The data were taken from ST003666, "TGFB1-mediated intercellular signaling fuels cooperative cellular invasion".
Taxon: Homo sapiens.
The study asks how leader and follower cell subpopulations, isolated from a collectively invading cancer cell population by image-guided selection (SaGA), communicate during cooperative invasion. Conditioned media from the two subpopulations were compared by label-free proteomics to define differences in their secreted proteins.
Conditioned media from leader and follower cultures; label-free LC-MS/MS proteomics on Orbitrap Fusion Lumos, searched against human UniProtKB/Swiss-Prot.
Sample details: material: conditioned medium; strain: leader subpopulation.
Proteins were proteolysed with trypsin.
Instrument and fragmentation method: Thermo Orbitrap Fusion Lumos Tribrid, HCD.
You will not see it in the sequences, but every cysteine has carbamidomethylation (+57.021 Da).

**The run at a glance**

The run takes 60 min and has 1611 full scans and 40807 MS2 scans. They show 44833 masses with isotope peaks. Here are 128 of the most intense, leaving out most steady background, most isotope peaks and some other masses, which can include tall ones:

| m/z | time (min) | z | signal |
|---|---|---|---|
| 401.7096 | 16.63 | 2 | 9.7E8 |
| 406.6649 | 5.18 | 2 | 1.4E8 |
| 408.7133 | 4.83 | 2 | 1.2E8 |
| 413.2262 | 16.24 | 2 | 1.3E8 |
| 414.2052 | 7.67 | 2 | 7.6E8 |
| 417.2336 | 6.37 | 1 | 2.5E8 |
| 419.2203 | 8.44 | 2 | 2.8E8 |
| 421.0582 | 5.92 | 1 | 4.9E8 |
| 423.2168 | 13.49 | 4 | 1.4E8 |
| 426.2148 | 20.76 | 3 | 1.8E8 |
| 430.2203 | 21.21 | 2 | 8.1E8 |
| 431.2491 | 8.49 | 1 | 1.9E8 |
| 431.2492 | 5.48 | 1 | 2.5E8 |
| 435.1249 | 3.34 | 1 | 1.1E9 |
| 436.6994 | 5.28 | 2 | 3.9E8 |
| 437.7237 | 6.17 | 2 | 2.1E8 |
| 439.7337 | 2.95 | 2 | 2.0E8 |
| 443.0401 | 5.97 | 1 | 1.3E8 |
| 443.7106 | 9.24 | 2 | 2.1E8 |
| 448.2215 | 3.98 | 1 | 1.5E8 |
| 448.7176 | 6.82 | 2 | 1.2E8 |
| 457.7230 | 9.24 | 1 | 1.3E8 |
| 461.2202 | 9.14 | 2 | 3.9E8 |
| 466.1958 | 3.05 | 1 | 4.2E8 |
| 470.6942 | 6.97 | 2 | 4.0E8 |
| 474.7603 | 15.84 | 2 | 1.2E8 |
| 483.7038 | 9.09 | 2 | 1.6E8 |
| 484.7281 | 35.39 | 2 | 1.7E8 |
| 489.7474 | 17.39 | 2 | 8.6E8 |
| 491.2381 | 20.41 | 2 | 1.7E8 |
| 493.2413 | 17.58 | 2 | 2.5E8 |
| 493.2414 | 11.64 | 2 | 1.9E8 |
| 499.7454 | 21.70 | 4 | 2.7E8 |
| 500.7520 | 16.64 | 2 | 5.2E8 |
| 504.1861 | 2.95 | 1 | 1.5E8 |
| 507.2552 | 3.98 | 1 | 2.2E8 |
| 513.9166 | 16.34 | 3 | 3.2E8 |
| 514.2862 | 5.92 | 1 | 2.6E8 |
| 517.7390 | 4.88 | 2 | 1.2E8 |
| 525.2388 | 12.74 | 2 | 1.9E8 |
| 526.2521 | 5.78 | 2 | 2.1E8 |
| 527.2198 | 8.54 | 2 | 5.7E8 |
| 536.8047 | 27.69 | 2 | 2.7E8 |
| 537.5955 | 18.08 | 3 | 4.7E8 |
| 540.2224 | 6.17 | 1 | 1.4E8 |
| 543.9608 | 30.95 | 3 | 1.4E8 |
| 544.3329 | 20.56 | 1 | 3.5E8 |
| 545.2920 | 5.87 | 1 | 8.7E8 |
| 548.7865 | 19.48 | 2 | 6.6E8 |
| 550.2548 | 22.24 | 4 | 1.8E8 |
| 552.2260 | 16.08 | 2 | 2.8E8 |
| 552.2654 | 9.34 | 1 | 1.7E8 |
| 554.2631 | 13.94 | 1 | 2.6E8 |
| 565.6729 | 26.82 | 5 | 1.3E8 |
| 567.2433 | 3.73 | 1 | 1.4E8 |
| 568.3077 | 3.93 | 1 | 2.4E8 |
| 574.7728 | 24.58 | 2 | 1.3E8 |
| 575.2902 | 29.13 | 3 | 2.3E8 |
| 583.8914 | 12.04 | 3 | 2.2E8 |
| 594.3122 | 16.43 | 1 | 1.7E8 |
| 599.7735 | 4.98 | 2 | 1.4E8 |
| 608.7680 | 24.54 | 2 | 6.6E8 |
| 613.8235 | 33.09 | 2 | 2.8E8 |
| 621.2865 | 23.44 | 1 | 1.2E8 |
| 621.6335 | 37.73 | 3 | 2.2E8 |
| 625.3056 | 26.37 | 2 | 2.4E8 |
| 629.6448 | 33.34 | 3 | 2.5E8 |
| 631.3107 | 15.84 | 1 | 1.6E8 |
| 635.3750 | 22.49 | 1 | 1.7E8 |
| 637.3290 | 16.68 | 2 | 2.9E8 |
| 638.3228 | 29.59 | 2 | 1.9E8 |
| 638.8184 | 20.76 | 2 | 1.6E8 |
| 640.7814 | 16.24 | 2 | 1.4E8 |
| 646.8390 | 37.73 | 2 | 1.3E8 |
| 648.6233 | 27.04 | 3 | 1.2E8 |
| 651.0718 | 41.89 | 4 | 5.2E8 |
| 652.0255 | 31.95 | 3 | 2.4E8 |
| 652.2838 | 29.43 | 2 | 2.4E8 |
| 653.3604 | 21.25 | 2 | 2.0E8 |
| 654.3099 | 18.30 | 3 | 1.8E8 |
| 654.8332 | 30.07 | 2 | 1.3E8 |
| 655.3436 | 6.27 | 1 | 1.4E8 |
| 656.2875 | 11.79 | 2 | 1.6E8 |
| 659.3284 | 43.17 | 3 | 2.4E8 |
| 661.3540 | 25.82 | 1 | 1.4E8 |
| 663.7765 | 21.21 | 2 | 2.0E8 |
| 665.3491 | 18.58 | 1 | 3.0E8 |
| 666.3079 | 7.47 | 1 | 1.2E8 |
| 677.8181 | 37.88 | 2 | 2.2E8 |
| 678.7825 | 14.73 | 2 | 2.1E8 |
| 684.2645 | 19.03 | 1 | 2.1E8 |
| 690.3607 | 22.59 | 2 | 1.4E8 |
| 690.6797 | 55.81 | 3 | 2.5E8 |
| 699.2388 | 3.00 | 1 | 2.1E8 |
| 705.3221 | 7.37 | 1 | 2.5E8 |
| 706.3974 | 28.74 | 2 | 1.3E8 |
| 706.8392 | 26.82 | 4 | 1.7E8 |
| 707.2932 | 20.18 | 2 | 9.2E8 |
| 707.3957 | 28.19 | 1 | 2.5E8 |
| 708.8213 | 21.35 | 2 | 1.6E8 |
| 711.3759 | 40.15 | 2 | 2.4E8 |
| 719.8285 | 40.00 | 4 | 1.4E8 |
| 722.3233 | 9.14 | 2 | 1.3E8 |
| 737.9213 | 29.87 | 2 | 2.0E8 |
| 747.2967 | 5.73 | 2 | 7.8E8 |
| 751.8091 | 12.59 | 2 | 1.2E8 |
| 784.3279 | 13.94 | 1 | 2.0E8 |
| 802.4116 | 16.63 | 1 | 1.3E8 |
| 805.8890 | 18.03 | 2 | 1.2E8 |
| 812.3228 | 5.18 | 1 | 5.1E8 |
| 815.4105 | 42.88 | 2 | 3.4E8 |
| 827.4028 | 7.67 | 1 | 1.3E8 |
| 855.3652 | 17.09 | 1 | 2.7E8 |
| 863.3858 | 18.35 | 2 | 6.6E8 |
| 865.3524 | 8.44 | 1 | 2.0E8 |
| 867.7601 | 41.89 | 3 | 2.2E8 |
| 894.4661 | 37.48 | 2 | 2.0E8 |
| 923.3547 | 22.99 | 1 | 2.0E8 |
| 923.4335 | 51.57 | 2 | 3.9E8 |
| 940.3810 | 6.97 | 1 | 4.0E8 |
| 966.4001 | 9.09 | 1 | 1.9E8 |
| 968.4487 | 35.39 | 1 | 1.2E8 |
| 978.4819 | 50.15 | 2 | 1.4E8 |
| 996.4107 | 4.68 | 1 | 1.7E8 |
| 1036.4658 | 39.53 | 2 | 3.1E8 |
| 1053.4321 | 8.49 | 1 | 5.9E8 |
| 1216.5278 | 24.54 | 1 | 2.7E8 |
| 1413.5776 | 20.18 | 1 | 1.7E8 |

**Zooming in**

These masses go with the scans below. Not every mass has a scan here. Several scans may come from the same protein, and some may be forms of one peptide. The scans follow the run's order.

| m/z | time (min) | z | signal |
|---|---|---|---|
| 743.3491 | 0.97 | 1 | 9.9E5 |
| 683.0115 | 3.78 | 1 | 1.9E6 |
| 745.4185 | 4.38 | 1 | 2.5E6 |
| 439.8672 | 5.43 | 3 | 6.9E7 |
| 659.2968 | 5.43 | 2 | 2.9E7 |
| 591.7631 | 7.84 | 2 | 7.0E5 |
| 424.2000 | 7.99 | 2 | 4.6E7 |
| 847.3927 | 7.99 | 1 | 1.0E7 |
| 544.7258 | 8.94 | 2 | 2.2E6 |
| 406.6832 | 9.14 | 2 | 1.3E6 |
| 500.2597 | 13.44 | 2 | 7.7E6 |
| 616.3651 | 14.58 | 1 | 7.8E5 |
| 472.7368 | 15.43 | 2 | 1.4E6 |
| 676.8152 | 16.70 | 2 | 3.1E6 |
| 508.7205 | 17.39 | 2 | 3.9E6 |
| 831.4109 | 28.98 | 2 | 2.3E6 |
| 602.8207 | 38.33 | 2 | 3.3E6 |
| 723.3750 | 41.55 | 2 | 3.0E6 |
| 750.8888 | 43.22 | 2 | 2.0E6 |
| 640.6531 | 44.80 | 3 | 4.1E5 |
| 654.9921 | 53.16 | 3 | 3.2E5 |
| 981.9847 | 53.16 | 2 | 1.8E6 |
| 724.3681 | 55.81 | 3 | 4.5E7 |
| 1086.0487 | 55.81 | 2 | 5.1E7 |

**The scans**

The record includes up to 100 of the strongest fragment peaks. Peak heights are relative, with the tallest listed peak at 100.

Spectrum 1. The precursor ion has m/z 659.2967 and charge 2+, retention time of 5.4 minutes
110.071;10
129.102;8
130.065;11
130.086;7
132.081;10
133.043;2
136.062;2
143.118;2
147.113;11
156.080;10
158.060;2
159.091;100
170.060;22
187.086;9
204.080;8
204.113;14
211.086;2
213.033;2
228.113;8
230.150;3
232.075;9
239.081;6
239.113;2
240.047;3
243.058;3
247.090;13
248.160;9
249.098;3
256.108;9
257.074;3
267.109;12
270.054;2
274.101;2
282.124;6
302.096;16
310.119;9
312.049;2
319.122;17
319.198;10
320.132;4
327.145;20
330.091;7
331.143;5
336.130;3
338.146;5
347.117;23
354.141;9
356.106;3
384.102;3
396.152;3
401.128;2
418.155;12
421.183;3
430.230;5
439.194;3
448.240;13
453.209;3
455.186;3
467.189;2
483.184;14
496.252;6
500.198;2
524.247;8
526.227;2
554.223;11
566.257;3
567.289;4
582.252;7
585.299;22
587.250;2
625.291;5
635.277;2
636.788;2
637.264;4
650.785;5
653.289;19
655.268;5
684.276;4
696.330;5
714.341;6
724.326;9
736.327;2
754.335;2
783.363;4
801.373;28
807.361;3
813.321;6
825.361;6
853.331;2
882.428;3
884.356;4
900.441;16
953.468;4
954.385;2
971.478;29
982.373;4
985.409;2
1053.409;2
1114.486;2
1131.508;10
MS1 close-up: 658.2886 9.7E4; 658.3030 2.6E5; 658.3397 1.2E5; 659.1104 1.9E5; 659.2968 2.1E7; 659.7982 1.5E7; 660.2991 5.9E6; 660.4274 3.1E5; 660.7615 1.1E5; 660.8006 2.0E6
Possible sequences:
1. WCAVSEHEATK [very strong]
Protein: Serotransferrin (TF, P02787)
Peaks accounted for: {"110.071": "immonium H", "129.102": "y1-H2O", "130.086": "y1-NH3", "133.043": "immonium C(cam)", "147.113": "y1", "159.091": "immonium W", "204.080": "int. CA-CO", "230.150": "y2-H2O", "232.075": "int. CA", "239.113": "int. EH-CO", "248.160": "y2", "249.098": "int. EH-H2O", "267.109": "int. EH", "319.122": "a2", "319.198": "y3", "331.143": "int. CAV", "336.130": "int. SEH-H2O", "338.146": "int. HEA", "347.117": "b2", "354.141": "int. SEH", "396.152": "int. EHE", "418.155": "b3", "430.230": "y4-H2O", "439.194": "int. HEAT", "448.240": "y4", "453.209": "int. VSEH", "467.189": "int. EHEA", "483.184": "int. SEHE", "500.198": "b8++", "566.257": "y10++", "567.289": "y5-H2O", "585.299": "y5", "650.785": "precursor-NH3++", "696.330": "y6-H2O", "714.341": "y6", "783.363": "y7-H2O", "801.373": "y7", "882.428": "y8-H2O", "900.441": "y8", "953.468": "y9-H2O", "971.478": "y9", "1114.486": "y10-NH3", "1131.508": "y10"}

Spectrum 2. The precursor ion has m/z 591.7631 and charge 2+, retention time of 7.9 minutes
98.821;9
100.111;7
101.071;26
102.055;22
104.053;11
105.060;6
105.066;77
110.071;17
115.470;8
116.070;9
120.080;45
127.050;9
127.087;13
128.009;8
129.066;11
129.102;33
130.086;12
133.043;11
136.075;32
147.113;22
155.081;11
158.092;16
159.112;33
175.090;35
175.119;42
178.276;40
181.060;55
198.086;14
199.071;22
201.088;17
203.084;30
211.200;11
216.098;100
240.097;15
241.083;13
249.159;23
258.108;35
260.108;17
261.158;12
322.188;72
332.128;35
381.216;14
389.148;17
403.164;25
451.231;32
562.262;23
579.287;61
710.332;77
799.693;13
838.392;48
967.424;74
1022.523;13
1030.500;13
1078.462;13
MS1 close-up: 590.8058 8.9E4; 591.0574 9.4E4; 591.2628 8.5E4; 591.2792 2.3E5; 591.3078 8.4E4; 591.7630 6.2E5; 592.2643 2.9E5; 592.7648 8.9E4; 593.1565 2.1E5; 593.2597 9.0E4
Possible sequences:
1. SQEQMQEFR [very strong]
Protein: Alpha-actinin-4 (ACTN4, O43707)
Peaks accounted for: {"101.071": "immonium Q", "102.055": "immonium E", "104.053": "immonium M", "120.080": "immonium F", "158.092": "y1-NH3", "175.119": "y1", "198.086": "b2-H2O", "199.071": "b2-NH3", "216.098": "b2", "240.097": "int. QE-H2O", "258.108": "int. QE", "260.108": "int. QM", "322.188": "y2", "389.148": "int. EQM", "451.231": "y3", "562.262": "y4-NH3", "579.287": "y4", "710.332": "y5", "838.392": "y6", "967.424": "y7", "1078.462": "y8-NH3"}

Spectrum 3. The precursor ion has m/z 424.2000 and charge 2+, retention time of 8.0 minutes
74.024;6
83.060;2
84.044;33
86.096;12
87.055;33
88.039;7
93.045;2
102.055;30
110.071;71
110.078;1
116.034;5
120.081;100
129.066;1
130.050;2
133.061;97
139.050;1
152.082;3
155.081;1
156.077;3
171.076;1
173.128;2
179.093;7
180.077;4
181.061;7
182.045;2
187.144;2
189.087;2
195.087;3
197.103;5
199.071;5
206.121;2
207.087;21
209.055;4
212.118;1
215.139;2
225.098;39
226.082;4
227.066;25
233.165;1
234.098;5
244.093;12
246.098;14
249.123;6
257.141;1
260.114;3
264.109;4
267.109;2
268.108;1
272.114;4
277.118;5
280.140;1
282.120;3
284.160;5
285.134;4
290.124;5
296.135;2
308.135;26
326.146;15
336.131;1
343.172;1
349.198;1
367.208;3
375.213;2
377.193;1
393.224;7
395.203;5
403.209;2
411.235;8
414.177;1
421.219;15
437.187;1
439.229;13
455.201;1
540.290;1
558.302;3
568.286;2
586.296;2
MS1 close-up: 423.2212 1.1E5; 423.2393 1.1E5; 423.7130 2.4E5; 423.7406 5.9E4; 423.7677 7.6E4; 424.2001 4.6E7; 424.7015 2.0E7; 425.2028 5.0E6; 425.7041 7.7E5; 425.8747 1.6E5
Possible sequences:
1. HSTIFEN [strong]
Protein: Serotransferrin (TF, P02787)
Peaks accounted for: {"84.044": "immonium E-H2O", "86.096": "immonium L/I", "87.055": "immonium N", "102.055": "immonium E", "110.071": "immonium H", "116.034": "y1-NH3", "120.081": "immonium F", "133.061": "y1", "171.076": "int. ST-H2O", "187.144": "int. TI-CO", "189.087": "int. ST", "197.103": "a2", "207.087": "b2-H2O", "215.139": "int. TI", "225.098": "b2", "244.093": "y2-H2O", "249.123": "int. FE-CO", "277.118": "int. FE", "308.135": "b3-H2O", "326.146": "b3", "411.235": "a4", "421.219": "b4-H2O", "439.229": "b4", "558.302": "a5", "568.286": "b5-H2O", "586.296": "b5"}

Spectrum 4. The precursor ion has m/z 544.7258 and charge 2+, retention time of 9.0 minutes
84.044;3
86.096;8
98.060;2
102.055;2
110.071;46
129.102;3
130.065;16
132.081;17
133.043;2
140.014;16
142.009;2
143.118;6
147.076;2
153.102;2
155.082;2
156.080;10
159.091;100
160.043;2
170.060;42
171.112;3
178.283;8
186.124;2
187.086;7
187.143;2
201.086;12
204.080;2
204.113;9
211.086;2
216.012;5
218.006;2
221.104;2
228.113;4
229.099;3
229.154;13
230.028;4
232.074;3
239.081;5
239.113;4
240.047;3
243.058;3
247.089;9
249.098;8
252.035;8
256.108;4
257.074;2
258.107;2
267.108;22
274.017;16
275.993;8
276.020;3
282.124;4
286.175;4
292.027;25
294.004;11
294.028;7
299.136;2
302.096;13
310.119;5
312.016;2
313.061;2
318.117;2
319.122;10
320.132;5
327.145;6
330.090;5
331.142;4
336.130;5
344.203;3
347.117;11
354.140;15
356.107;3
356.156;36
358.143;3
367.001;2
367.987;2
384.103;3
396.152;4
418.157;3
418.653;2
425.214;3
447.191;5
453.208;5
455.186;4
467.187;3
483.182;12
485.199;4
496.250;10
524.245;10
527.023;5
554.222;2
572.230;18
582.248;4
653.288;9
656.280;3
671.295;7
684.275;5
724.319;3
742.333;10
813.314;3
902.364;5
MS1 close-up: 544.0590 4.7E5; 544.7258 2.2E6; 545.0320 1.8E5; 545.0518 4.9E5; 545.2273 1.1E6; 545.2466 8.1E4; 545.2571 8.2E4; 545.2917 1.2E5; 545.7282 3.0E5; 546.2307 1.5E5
Against scan 1, the neutral mass is about 229.14 Da lighter. The peaks in common include that scan's b2 and b3. Shifted by that mass: that scan's y5 to 356.156 (y3 here), y6 to 485.199 (y4 here), y7 to 572.230 (y5 here), y8 to 671.295 (y6 here), y9 to 742.333 (y7 here).
Possible sequences:
1. WCAVSEHEA [very strong]
Protein: Serotransferrin (TF, P02787)
Peaks accounted for: {"84.044": "immonium E-H2O", "102.055": "immonium E", "110.071": "immonium H", "133.043": "immonium C(cam)", "159.091": "immonium W", "201.086": "y2-H2O", "319.122": "a2", "327.145": "y6-H2O++", "331.142": "int. CAV", "336.130": "int. SEH-H2O", "347.117": "b2", "354.140": "int. SEH", "356.156": "y3", "396.152": "int. EHE", "418.157": "b3", "453.208": "int. VSEH", "467.187": "y4-H2O", "483.182": "int. SEHE", "485.199": "y4", "554.222": "y5-H2O", "572.230": "y5", "653.288": "y6-H2O", "671.295": "y6", "724.319": "y7-H2O", "742.333": "y7", "902.364": "y8"}

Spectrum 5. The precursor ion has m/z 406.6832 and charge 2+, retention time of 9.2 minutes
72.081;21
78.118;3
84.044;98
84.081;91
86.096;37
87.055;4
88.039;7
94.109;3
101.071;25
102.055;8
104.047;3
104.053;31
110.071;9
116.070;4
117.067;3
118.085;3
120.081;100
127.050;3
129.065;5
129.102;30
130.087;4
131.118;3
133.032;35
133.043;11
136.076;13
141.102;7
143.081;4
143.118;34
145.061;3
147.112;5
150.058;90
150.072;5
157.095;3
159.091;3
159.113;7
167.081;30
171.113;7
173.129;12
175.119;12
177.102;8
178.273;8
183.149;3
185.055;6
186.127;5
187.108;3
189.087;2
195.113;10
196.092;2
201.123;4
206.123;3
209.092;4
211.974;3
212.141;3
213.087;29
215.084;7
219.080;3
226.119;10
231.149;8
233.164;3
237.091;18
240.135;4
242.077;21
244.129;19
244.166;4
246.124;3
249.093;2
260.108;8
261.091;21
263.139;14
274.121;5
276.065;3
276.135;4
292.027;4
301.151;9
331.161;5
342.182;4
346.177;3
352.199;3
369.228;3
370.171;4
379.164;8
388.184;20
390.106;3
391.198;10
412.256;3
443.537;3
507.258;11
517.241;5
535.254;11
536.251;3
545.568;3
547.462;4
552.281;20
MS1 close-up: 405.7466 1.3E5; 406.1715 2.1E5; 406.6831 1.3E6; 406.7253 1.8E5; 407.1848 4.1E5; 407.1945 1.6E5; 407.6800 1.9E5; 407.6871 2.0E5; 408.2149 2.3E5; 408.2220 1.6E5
Possible sequences:
1. KDSGFQM [strong]
Protein: Serotransferrin (TF, P02787)
Peaks accounted for: {"84.044": "immonium Q-NH3", "84.081": "immonium K-NH3", "88.039": "immonium D", "101.071": "immonium Q", "104.053": "immonium M", "120.081": "immonium F", "150.058": "y1", "226.119": "b2-H2O", "244.129": "b2", "260.108": "y2-H2O", "261.091": "y2-NH3", "331.161": "b3", "370.171": "b4-H2O", "388.184": "b4", "507.258": "a5", "517.241": "b5-H2O", "535.254": "b5"}

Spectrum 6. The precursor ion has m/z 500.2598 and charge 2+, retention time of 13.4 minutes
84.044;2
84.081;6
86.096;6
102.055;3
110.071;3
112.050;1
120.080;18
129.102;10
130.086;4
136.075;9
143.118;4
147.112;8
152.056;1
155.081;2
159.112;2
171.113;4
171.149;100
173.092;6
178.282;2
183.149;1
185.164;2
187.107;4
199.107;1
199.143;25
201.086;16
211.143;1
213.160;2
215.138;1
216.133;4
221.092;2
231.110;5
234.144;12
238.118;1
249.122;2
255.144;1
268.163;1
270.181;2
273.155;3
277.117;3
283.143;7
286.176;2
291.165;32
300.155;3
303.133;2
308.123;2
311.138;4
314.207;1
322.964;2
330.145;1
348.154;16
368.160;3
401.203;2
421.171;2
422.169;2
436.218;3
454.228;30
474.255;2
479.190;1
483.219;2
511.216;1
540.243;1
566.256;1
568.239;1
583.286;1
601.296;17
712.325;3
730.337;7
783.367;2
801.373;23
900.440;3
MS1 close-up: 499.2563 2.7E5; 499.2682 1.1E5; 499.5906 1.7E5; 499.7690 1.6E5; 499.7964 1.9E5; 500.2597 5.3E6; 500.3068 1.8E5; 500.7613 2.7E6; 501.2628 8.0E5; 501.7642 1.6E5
Possible sequences:
1. VVAEFYGSK [very strong]
Protein: Serotransferrin (TF, P02787)
Peaks accounted for: {"84.044": "immonium E-H2O", "84.081": "immonium K-NH3", "102.055": "immonium E", "120.080": "immonium F", "129.102": "y1-H2O", "130.086": "y1-NH3", "136.075": "immonium Y", "143.118": "int. VA-CO", "147.112": "y1", "171.113": "int. VA", "171.149": "a2", "173.092": "int. AE-CO", "199.143": "b2", "201.086": "int. AE", "216.133": "y2-H2O", "221.092": "int. YG", "234.144": "y2", "249.122": "int. EF-CO", "270.181": "b3", "273.155": "y3-H2O", "277.117": "int. EF", "283.143": "int. FY-CO", "291.165": "y3", "300.155": "int. VAE", "308.123": "int. YGS", "311.138": "int. FY", "330.145": "int. AEF-H2O", "348.154": "int. AEF", "368.160": "int. FYG", "436.218": "y4-H2O", "454.228": "y4", "511.216": "int. AEFY", "583.286": "y5-H2O", "601.296": "y5", "712.325": "y6-H2O", "730.337": "y6", "783.367": "y7-H2O", "801.373": "y7", "900.440": "y8"}

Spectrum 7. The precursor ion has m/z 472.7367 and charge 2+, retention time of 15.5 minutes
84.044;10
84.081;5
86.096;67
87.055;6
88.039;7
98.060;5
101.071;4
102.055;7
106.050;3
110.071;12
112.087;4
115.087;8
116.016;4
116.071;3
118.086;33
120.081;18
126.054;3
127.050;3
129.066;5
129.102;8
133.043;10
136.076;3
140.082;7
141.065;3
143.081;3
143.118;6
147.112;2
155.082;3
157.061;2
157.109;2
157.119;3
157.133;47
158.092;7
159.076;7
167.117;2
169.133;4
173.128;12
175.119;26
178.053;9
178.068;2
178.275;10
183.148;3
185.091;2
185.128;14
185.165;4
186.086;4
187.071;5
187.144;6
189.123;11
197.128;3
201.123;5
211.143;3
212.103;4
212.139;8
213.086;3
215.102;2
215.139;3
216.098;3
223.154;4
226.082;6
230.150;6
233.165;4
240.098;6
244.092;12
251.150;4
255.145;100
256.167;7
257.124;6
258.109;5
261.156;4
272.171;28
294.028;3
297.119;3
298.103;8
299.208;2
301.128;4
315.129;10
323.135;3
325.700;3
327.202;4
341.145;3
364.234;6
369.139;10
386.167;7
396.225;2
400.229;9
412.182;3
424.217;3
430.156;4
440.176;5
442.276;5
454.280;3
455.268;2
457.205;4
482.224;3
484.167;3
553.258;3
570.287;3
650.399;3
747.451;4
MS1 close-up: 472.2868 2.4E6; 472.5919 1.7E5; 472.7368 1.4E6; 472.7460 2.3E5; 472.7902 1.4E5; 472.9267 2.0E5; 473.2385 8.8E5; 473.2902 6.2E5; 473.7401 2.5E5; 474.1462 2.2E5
Possible sequences:
1. AIAANEADAV [moderate]
Protein: Serotransferrin (TF, P02787), if the peptide is right
Peaks accounted for: {"84.044": "immonium E-H2O", "86.096": "immonium L/I", "87.055": "immonium N", "88.039": "immonium D", "102.055": "immonium E", "118.086": "y1", "157.133": "a2", "167.117": "b2-H2O", "185.128": "b2", "189.123": "y2", "256.167": "b3", "257.124": "int. AAN", "258.109": "int. ADA", "297.119": "int. ANE-H2O", "299.208": "a4", "315.129": "int. ANE", "327.202": "b4", "386.167": "int. AANE", "424.217": "b5-NH3", "430.156": "int. NEAD", "553.258": "b6-NH3", "570.287": "b6"}

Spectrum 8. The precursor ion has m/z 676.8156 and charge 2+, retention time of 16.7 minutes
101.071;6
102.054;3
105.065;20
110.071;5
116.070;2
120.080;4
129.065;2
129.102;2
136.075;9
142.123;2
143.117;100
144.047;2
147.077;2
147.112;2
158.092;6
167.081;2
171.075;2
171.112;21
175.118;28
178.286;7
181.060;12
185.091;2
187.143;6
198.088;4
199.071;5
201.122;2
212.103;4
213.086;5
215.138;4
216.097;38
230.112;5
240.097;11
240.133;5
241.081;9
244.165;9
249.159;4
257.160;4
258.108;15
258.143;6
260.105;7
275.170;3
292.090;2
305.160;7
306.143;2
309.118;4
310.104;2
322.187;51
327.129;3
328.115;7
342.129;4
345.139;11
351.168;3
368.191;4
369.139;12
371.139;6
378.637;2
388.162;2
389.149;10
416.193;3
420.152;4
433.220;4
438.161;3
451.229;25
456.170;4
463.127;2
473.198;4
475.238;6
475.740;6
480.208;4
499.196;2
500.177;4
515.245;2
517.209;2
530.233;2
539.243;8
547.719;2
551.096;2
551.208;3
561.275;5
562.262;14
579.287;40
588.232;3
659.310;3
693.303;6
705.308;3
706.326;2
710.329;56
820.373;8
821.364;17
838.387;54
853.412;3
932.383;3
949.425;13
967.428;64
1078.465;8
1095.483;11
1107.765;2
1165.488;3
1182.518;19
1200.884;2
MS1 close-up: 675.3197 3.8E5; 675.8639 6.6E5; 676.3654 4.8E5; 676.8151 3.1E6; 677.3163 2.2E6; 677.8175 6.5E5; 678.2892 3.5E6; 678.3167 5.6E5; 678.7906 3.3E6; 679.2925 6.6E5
Relative to scan 2, the neutral mass is about 170.11 Da heavier. Recurring here: that scan's y1, y2, y3, y4, y5, y6 and y7.
Possible sequences:
1. GISQEQMQEFR [very strong]
Protein: Alpha-actinin-4 (ACTN4, O43707)
Peaks accounted for: {"101.071": "immonium Q", "102.054": "immonium E", "120.080": "immonium F", "143.117": "a2", "158.092": "y1-NH3", "171.112": "b2", "175.118": "y1", "198.088": "int. SQ-H2O", "201.122": "int. IS", "216.097": "int. SQ", "230.112": "int. QE-CO", "240.097": "int. QE-H2O", "240.133": "b3-H2O", "258.108": "int. QE", "258.143": "b3", "260.105": "int. QM", "305.160": "y2-NH3", "322.187": "y2", "327.129": "int. SQE-H2O", "345.139": "int. SQE", "368.191": "b4-H2O", "371.139": "int. EQM-H2O", "388.162": "int. QMQ", "389.149": "int. EQM", "433.220": "y3-H2O", "451.229": "y3", "473.198": "int. SQEQ", "515.245": "b5", "517.209": "int. QEQM", "539.243": "y8-H2O++", "561.275": "y4-H2O", "562.262": "y4-NH3", "579.287": "y4", "693.303": "y5-NH3", "710.329": "y5", "820.373": "y6-H2O", "821.364": "y6-NH3", "838.387": "y6", "949.425": "y7-H2O", "967.428": "y7", "1078.465": "y8-NH3", "1095.483": "y8", "1165.488": "y9-NH3", "1182.518": "y9"}

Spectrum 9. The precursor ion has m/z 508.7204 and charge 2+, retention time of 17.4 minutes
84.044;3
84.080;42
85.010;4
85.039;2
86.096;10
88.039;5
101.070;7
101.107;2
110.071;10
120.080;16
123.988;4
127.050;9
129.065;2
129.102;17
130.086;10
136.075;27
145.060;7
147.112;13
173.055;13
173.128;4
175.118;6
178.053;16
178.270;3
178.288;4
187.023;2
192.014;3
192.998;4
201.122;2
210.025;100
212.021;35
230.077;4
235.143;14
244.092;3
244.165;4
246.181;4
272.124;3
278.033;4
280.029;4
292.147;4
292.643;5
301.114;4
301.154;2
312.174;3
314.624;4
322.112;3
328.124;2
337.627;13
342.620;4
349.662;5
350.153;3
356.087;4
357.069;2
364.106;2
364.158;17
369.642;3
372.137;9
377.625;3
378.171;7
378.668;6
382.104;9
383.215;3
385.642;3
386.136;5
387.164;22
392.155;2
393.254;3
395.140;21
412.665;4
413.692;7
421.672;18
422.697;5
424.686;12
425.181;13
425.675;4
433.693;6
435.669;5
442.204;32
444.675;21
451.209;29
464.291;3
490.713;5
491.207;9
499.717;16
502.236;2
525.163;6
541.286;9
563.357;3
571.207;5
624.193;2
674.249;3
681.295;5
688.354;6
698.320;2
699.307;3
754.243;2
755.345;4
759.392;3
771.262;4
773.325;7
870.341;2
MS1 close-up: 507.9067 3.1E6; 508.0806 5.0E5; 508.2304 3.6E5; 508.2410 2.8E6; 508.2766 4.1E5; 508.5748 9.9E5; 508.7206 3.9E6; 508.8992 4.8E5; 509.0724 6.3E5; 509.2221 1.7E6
Possible sequences:
1. DGAGDVAFVK plus a calcium ion in place of two protons (+37.947 Da), site not determined [strong]
Protein: Serotransferrin (TF, P02787)
Peaks accounted for: {"84.080": "immonium K-NH3", "88.039": "a1", "101.107": "immonium K", "120.080": "immonium F", "129.102": "y1-H2O", "130.086": "y1-NH3", "145.060": "a2", "147.112": "y1", "173.055": "b2", "244.092": "b3", "246.181": "y2", "301.114": "b4", "349.662": "y6-H2O++", "350.153": "y6-NH3++", "378.171": "y7-H2O++", "378.668": "y7-NH3++", "393.254": "y3", "413.692": "y8-H2O++", "422.697": "y8++", "442.204": "y9-H2O++", "451.209": "y9++", "464.291": "y4", "499.717": "precursor-H2O++", "563.357": "y5", "624.193": "b7", "698.320": "y6-H2O", "699.307": "y6-NH3", "755.345": "y7-H2O", "771.262": "b8", "870.341": "b9"}

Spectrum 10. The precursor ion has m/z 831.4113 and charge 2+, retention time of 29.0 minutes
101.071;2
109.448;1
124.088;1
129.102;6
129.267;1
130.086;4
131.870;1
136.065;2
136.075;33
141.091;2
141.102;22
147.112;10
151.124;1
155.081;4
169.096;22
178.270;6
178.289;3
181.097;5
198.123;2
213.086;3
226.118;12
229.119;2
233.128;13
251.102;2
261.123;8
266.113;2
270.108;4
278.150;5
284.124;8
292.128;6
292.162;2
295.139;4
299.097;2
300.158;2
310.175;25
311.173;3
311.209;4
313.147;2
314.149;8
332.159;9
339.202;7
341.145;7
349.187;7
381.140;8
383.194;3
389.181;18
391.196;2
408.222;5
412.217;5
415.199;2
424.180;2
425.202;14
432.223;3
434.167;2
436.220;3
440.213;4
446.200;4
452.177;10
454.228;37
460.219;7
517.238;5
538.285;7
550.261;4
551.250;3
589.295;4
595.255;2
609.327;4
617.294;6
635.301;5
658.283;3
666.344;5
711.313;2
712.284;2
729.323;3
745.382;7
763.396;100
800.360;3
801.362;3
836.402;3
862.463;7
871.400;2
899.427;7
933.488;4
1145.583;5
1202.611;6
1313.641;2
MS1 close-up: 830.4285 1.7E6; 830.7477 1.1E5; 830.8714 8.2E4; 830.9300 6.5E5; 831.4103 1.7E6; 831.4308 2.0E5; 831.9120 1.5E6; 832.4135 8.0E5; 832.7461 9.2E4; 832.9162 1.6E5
Possible sequences:
1. APYQGPDAVPGALDYK [very strong]
Protein: Alpha-actinin-4 (ACTN4, O43707)
Peaks accounted for: {"101.071": "immonium Q", "129.102": "y1-H2O", "130.086": "y1-NH3", "136.075": "immonium Y", "141.102": "a2", "147.112": "y1", "155.081": "int. GP", "169.096": "b2", "213.086": "int. PD", "226.118": "int. PGA", "229.119": "int. LD", "233.128": "int. PY-CO", "261.123": "int. PY", "270.108": "int. GPD", "284.124": "int. PDA", "292.128": "int. YQ", "292.162": "y2-H2O", "310.175": "y2", "314.149": "b3-H2O", "332.159": "b3", "339.202": "int. PGAL", "341.145": "int. GPDA", "383.194": "int. PDAV", "389.181": "int. PYQ", "425.202": "y3", "432.223": "a4", "446.200": "int. PYQG", "454.228": "int. PGALD", "460.219": "b4", "517.238": "b5", "538.285": "y4", "609.327": "y5", "617.294": "int. PGALDY", "658.283": "int. PYQGPD", "666.344": "y6", "711.313": "b7-H2O", "729.323": "b7", "745.382": "y7-H2O", "763.396": "y7", "800.360": "b8", "862.463": "y8", "899.427": "b9", "1145.583": "y11", "1202.611": "y12", "1313.641": "y13-NH3"}

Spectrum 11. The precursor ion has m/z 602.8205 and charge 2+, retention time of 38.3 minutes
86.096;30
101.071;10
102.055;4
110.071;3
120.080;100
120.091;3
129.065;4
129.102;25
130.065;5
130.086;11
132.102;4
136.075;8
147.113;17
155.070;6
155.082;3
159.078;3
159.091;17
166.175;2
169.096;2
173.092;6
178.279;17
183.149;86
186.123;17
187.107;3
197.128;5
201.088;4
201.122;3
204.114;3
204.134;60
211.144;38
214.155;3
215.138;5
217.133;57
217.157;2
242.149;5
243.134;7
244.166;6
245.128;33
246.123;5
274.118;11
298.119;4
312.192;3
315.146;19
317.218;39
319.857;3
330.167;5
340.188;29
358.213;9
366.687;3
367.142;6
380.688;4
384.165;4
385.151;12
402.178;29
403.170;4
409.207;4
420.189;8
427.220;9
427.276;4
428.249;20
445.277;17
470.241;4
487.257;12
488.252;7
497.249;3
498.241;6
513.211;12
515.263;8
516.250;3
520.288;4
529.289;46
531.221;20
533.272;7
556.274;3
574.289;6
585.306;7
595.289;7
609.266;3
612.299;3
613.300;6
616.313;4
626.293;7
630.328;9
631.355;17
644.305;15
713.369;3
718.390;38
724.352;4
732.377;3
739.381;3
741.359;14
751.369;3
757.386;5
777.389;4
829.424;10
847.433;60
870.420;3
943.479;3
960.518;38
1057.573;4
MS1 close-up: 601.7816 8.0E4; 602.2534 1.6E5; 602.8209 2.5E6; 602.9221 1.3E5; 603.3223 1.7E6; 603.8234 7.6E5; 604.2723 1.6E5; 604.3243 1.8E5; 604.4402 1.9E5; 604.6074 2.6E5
Possible sequences:
1. FPLESWQIGK [very strong]
Protein: D-dopachrome decarboxylase (DDT, P30046)
Peaks accounted for: {"86.096": "immonium L/I", "101.071": "immonium Q", "102.055": "immonium E", "120.080": "immonium F", "129.102": "y1-H2O", "130.086": "y1-NH3", "147.113": "y1", "159.091": "immonium W", "183.149": "int. PL-CO", "186.123": "y2-H2O", "187.107": "y2-NH3", "204.134": "y2", "211.144": "int. PL", "214.155": "int. QI-CO", "215.138": "int. LE-CO", "217.133": "a2", "242.149": "int. QI", "243.134": "int. LE", "245.128": "b2", "246.123": "int. SW-CO", "274.118": "int. SW", "315.146": "int. WQ", "317.218": "y3", "330.167": "int. LES", "340.188": "int. PLE", "358.213": "b3", "384.165": "int. SWQ-H2O", "402.178": "int. SWQ", "427.220": "int. PLES", "428.249": "y4-NH3", "445.277": "y4", "487.257": "b4", "515.263": "int. SWQI", "516.250": "int. LESW", "520.288": "y9-H2O++", "529.289": "y9++", "531.221": "int. ESWQ", "556.274": "b5-H2O", "574.289": "b5", "613.300": "int. PLESW", "631.355": "y5", "718.390": "y6", "741.359": "int. PLESWQ", "829.424": "y7-H2O", "847.433": "y7", "870.420": "b7-H2O", "960.518": "y8", "1057.573": "y9"}

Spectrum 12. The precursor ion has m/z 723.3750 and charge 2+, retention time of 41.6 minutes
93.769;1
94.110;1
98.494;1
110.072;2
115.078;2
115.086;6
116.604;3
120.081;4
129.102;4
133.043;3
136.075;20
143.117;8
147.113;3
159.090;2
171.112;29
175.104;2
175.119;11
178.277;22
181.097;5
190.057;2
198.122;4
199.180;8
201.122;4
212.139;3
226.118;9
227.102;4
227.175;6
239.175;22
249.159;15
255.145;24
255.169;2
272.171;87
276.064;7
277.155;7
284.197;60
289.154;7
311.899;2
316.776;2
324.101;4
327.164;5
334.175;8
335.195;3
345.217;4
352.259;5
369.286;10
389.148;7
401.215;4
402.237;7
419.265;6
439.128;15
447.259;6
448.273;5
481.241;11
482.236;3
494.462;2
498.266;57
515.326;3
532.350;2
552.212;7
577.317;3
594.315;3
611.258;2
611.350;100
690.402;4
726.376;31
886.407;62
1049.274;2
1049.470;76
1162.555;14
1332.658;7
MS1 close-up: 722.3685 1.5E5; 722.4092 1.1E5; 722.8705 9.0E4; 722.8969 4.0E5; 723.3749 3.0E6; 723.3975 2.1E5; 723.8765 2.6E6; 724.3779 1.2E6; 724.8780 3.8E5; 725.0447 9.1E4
Possible sequences:
1. IGLLYCDLPEPR [very strong]
Protein: Serotransferrin (TF, P02787)
Peaks accounted for: {"133.043": "immonium C(cam)", "136.075": "immonium Y", "143.117": "a2", "171.112": "b2", "175.119": "y1", "199.180": "int. LL-CO", "227.102": "int. PE", "227.175": "int. LL", "249.159": "int. LY-CO", "255.145": "y2-NH3", "272.171": "y2", "276.064": "int. CD", "277.155": "int. LY", "284.197": "b3", "324.101": "int. YC", "389.148": "int. CDL", "401.215": "y3", "439.128": "int. YCD", "447.259": "int. GLLY", "481.241": "y4-NH3", "498.266": "y4", "552.212": "int. LYCD", "611.350": "y5", "726.376": "y6", "886.407": "y7", "1049.470": "y8", "1162.555": "y9", "1332.658": "y11"}

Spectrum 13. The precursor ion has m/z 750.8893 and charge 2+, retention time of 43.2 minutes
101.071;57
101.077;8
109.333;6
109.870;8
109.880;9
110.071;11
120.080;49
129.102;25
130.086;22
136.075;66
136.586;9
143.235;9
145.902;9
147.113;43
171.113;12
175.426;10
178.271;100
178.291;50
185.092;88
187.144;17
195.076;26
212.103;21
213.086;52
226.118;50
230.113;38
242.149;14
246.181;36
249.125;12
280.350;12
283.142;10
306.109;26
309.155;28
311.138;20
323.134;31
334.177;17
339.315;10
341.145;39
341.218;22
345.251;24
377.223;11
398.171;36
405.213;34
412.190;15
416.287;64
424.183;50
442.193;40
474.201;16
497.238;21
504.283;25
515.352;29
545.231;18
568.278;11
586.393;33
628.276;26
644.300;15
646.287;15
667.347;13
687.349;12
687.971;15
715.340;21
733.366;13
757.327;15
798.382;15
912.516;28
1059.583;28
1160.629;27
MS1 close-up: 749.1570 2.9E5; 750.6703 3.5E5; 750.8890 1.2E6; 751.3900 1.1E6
Possible sequences:
1. DPQTFYYAVAVVK [very strong]
Protein: Serotransferrin (TF, P02787)
Peaks accounted for: {"101.071": "immonium Q", "120.080": "immonium F", "129.102": "y1-H2O", "130.086": "y1-NH3", "136.075": "immonium Y", "147.113": "y1", "171.113": "int. AV", "185.092": "a2", "195.076": "b2-H2O", "212.103": "int. QT-H2O", "213.086": "b2", "226.118": "int. PQ", "230.113": "int. QT", "242.149": "int. AVA", "246.181": "y2", "249.125": "int. TF", "283.142": "int. FY-CO", "311.138": "int. FY", "323.134": "b3-H2O", "334.177": "int. YAV", "341.145": "b3", "341.218": "int. AVAV", "345.251": "y3", "398.171": "int. YYA", "405.213": "int. YAVA", "416.287": "y4", "424.183": "b4-H2O", "442.193": "b4", "474.201": "int. FYY", "497.238": "int. YYAV", "515.352": "y5", "586.393": "y6", "912.516": "y8", "1059.583": "y9", "1160.629": "y10"}

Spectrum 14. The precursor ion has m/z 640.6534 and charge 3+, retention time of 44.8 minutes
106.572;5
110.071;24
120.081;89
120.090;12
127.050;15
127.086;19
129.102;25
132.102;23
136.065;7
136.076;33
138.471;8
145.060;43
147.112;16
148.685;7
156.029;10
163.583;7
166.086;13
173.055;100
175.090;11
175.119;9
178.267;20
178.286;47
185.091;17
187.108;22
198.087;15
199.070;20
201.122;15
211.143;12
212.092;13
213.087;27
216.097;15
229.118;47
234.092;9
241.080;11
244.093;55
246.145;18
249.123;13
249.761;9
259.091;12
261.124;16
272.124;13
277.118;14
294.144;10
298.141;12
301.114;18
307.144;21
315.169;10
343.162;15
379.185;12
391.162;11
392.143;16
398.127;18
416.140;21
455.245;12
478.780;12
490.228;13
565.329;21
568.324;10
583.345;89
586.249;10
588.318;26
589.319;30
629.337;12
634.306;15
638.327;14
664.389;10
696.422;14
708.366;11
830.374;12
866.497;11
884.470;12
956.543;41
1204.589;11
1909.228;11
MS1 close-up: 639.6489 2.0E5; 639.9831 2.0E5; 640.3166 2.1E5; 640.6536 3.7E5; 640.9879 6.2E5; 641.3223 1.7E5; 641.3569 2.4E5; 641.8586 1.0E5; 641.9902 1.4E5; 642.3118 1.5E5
Compared with scan 9, this peptide measures about 903.51 Da heavier. The peaks in common include that scan's b2, b3 and b4.
Possible sequences:
1. DGAGDVAFVKHSTIFENL [strong]
Protein: Serotransferrin (TF, P02787)
Peaks accounted for: {"110.071": "immonium H", "120.081": "immonium F", "132.102": "y1", "145.060": "a2", "173.055": "b2", "216.097": "a3", "229.118": "y2-NH3", "244.093": "b3", "246.145": "y2", "272.124": "int. GDV", "301.114": "b4", "343.162": "int. AGDV", "391.162": "int. FEN", "398.127": "b5-H2O", "416.140": "b5", "586.249": "b7", "634.306": "b13-H2O++"}

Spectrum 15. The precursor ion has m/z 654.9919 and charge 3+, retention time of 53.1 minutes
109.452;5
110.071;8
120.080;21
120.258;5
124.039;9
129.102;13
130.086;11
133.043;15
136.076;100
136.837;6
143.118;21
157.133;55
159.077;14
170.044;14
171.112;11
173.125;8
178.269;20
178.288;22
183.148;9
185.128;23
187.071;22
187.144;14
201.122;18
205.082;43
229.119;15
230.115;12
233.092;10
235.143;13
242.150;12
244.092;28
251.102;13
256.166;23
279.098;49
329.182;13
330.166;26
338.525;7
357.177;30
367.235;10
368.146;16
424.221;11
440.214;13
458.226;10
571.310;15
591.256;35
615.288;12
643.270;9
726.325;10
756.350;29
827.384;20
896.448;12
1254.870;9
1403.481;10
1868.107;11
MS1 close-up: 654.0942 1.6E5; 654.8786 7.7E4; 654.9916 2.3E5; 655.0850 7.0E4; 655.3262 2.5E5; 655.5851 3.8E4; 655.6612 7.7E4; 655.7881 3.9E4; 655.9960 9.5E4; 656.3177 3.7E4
Possible sequences:
1. AIAANEADAVTLDAGLVYDA [strong]
Protein: Serotransferrin (TF, P02787)
Peaks accounted for: {"136.076": "immonium Y", "157.133": "a2", "185.128": "b2", "187.071": "y2-H2O", "205.082": "y2", "242.150": "int. AGL", "244.092": "int. DAG", "256.166": "b3", "330.166": "int. TLD", "357.177": "int. ADAV", "368.146": "y3", "424.221": "b5-NH3", "756.350": "b8", "827.384": "b9"}

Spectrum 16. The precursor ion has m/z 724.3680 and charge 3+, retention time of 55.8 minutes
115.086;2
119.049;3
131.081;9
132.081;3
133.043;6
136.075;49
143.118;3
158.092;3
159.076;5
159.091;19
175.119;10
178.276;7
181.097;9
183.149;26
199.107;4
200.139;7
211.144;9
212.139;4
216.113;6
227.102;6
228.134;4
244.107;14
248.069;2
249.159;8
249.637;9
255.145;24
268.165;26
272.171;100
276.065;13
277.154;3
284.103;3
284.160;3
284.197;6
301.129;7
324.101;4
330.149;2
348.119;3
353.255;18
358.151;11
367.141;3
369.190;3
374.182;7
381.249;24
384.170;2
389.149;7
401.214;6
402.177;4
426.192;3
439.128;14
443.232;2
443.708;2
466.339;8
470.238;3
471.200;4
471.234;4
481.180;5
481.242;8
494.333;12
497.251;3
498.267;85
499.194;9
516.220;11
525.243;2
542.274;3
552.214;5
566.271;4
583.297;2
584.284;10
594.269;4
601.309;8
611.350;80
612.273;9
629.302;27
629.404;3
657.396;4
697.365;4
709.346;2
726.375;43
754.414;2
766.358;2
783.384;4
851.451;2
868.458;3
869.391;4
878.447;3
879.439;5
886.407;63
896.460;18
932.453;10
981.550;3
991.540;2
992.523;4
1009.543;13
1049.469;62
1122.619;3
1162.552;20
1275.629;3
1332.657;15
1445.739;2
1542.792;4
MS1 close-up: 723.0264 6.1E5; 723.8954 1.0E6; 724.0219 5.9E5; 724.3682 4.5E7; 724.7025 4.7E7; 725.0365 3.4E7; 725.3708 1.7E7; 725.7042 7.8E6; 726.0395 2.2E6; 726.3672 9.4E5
Compared with scan 12, the neutral mass is about 725.35 Da heavier. Recurring here: scan 12's y3, y4, y5, y6, y7, y8, y9 and y11. Moved by the same mass: that scan's b2 to 896.460 (b9 here), b3 to 1009.543 (b10 here).
Possible sequences:
1. SAGWNIPIGLLYCDLPEPR [very strong]
Protein: Serotransferrin (TF, P02787)
Peaks accounted for: {"131.081": "a2", "133.043": "immonium C(cam)", "136.075": "immonium Y", "158.092": "y1-NH3", "159.076": "b2", "159.091": "immonium W", "175.119": "y1", "183.149": "int. IP-CO", "199.107": "int. PE-CO", "200.139": "int. NI-CO", "211.144": "int. IP", "216.113": "int. GW-CO", "227.102": "int. PE", "228.134": "int. NI", "244.107": "int. GW", "248.069": "int. CD-CO", "249.159": "int. LY-CO", "249.637": "y4++", "255.145": "y2-NH3", "268.165": "int. PIG", "272.171": "y2", "276.065": "int. CD", "277.154": "int. LY", "284.197": "int. IGL", "301.129": "int. WN", "324.101": "int. YC", "358.151": "int. GWN", "374.182": "a4", "381.249": "int. IPIG", "384.170": "b4-H2O", "389.149": "int. CDL", "401.214": "y3", "402.177": "b4", "439.128": "int. YCD", "443.708": "y7++", "471.234": "int. GWNI", "481.242": "y4-NH3", "494.333": "int. PIGLL", "498.267": "y4", "499.194": "b5-NH3", "516.220": "b5", "525.243": "y8++", "552.214": "int. LYCD", "601.309": "a6", "611.350": "y5", "612.273": "b6-NH3", "629.302": "b6", "657.396": "int. PIGLLY", "709.346": "y6-NH3", "726.375": "y6", "878.447": "b9-H2O", "879.439": "b9-NH3", "886.407": "y7", "896.460": "b9", "981.550": "a10", "991.540": "b10-H2O", "992.523": "b10-NH3", "1009.543": "b10", "1049.469": "y8", "1122.619": "b11", "1162.552": "y9", "1275.629": "y10", "1332.657": "y11", "1542.792": "y13"}

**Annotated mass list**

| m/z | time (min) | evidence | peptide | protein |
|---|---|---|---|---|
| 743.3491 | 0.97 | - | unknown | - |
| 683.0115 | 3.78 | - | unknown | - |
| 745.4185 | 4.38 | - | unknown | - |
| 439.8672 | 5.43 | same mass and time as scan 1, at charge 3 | WCAVSEHEATK | TF |
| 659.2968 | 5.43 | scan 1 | WCAVSEHEATK | TF |
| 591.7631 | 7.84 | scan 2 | SQEQMQEFR | ACTN4 |
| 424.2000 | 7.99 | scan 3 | HSTIFEN | TF |
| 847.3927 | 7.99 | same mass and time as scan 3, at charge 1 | HSTIFEN | TF |
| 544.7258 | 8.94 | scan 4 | WCAVSEHEA | TF |
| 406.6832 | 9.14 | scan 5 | KDSGFQM | TF |
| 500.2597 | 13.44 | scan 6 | VVAEFYGSK | TF |
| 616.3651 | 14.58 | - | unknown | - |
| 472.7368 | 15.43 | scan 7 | AIAANEADAV (uncertain) | TF, if the peptide is right |
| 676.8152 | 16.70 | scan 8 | GISQEQMQEFR | ACTN4 |
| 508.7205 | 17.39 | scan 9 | DGAGDVAFVK with a calcium ion in place of two protons (+37.947 Da) (unlocalised) | TF |
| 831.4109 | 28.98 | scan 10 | APYQGPDAVPGALDYK | ACTN4 |
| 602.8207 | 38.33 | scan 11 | FPLESWQIGK | DDT |
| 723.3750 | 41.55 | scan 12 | IGLLYCDLPEPR | TF |
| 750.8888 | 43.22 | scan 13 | DPQTFYYAVAVVK | TF |
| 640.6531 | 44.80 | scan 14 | DGAGDVAFVKHSTIFENL | TF |
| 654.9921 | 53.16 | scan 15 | AIAANEADAVTLDAGLVYDA | TF |
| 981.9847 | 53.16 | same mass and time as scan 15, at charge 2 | AIAANEADAVTLDAGLVYDA | TF |
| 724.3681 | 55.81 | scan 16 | SAGWNIPIGLLYCDLPEPR | TF |
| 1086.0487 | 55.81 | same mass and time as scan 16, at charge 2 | SAGWNIPIGLLYCDLPEPR | TF |

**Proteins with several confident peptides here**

- Scans 1, 3, 4, 5, 6, 9, 12, 13, 14, 15 and 16: 11 peptides of Serotransferrin (TF, P02787). These scans cover residues 27-37, 70-89, 99-107, 109-128, 144-162 and 216-233 of its 698 residues. Scan 7 may belong here too.
- Scans 2, 8 and 10: 3 peptides of Alpha-actinin-4 (ACTN4, O43707). These scans cover residues 761-771 and 884-899 of its 911 residues.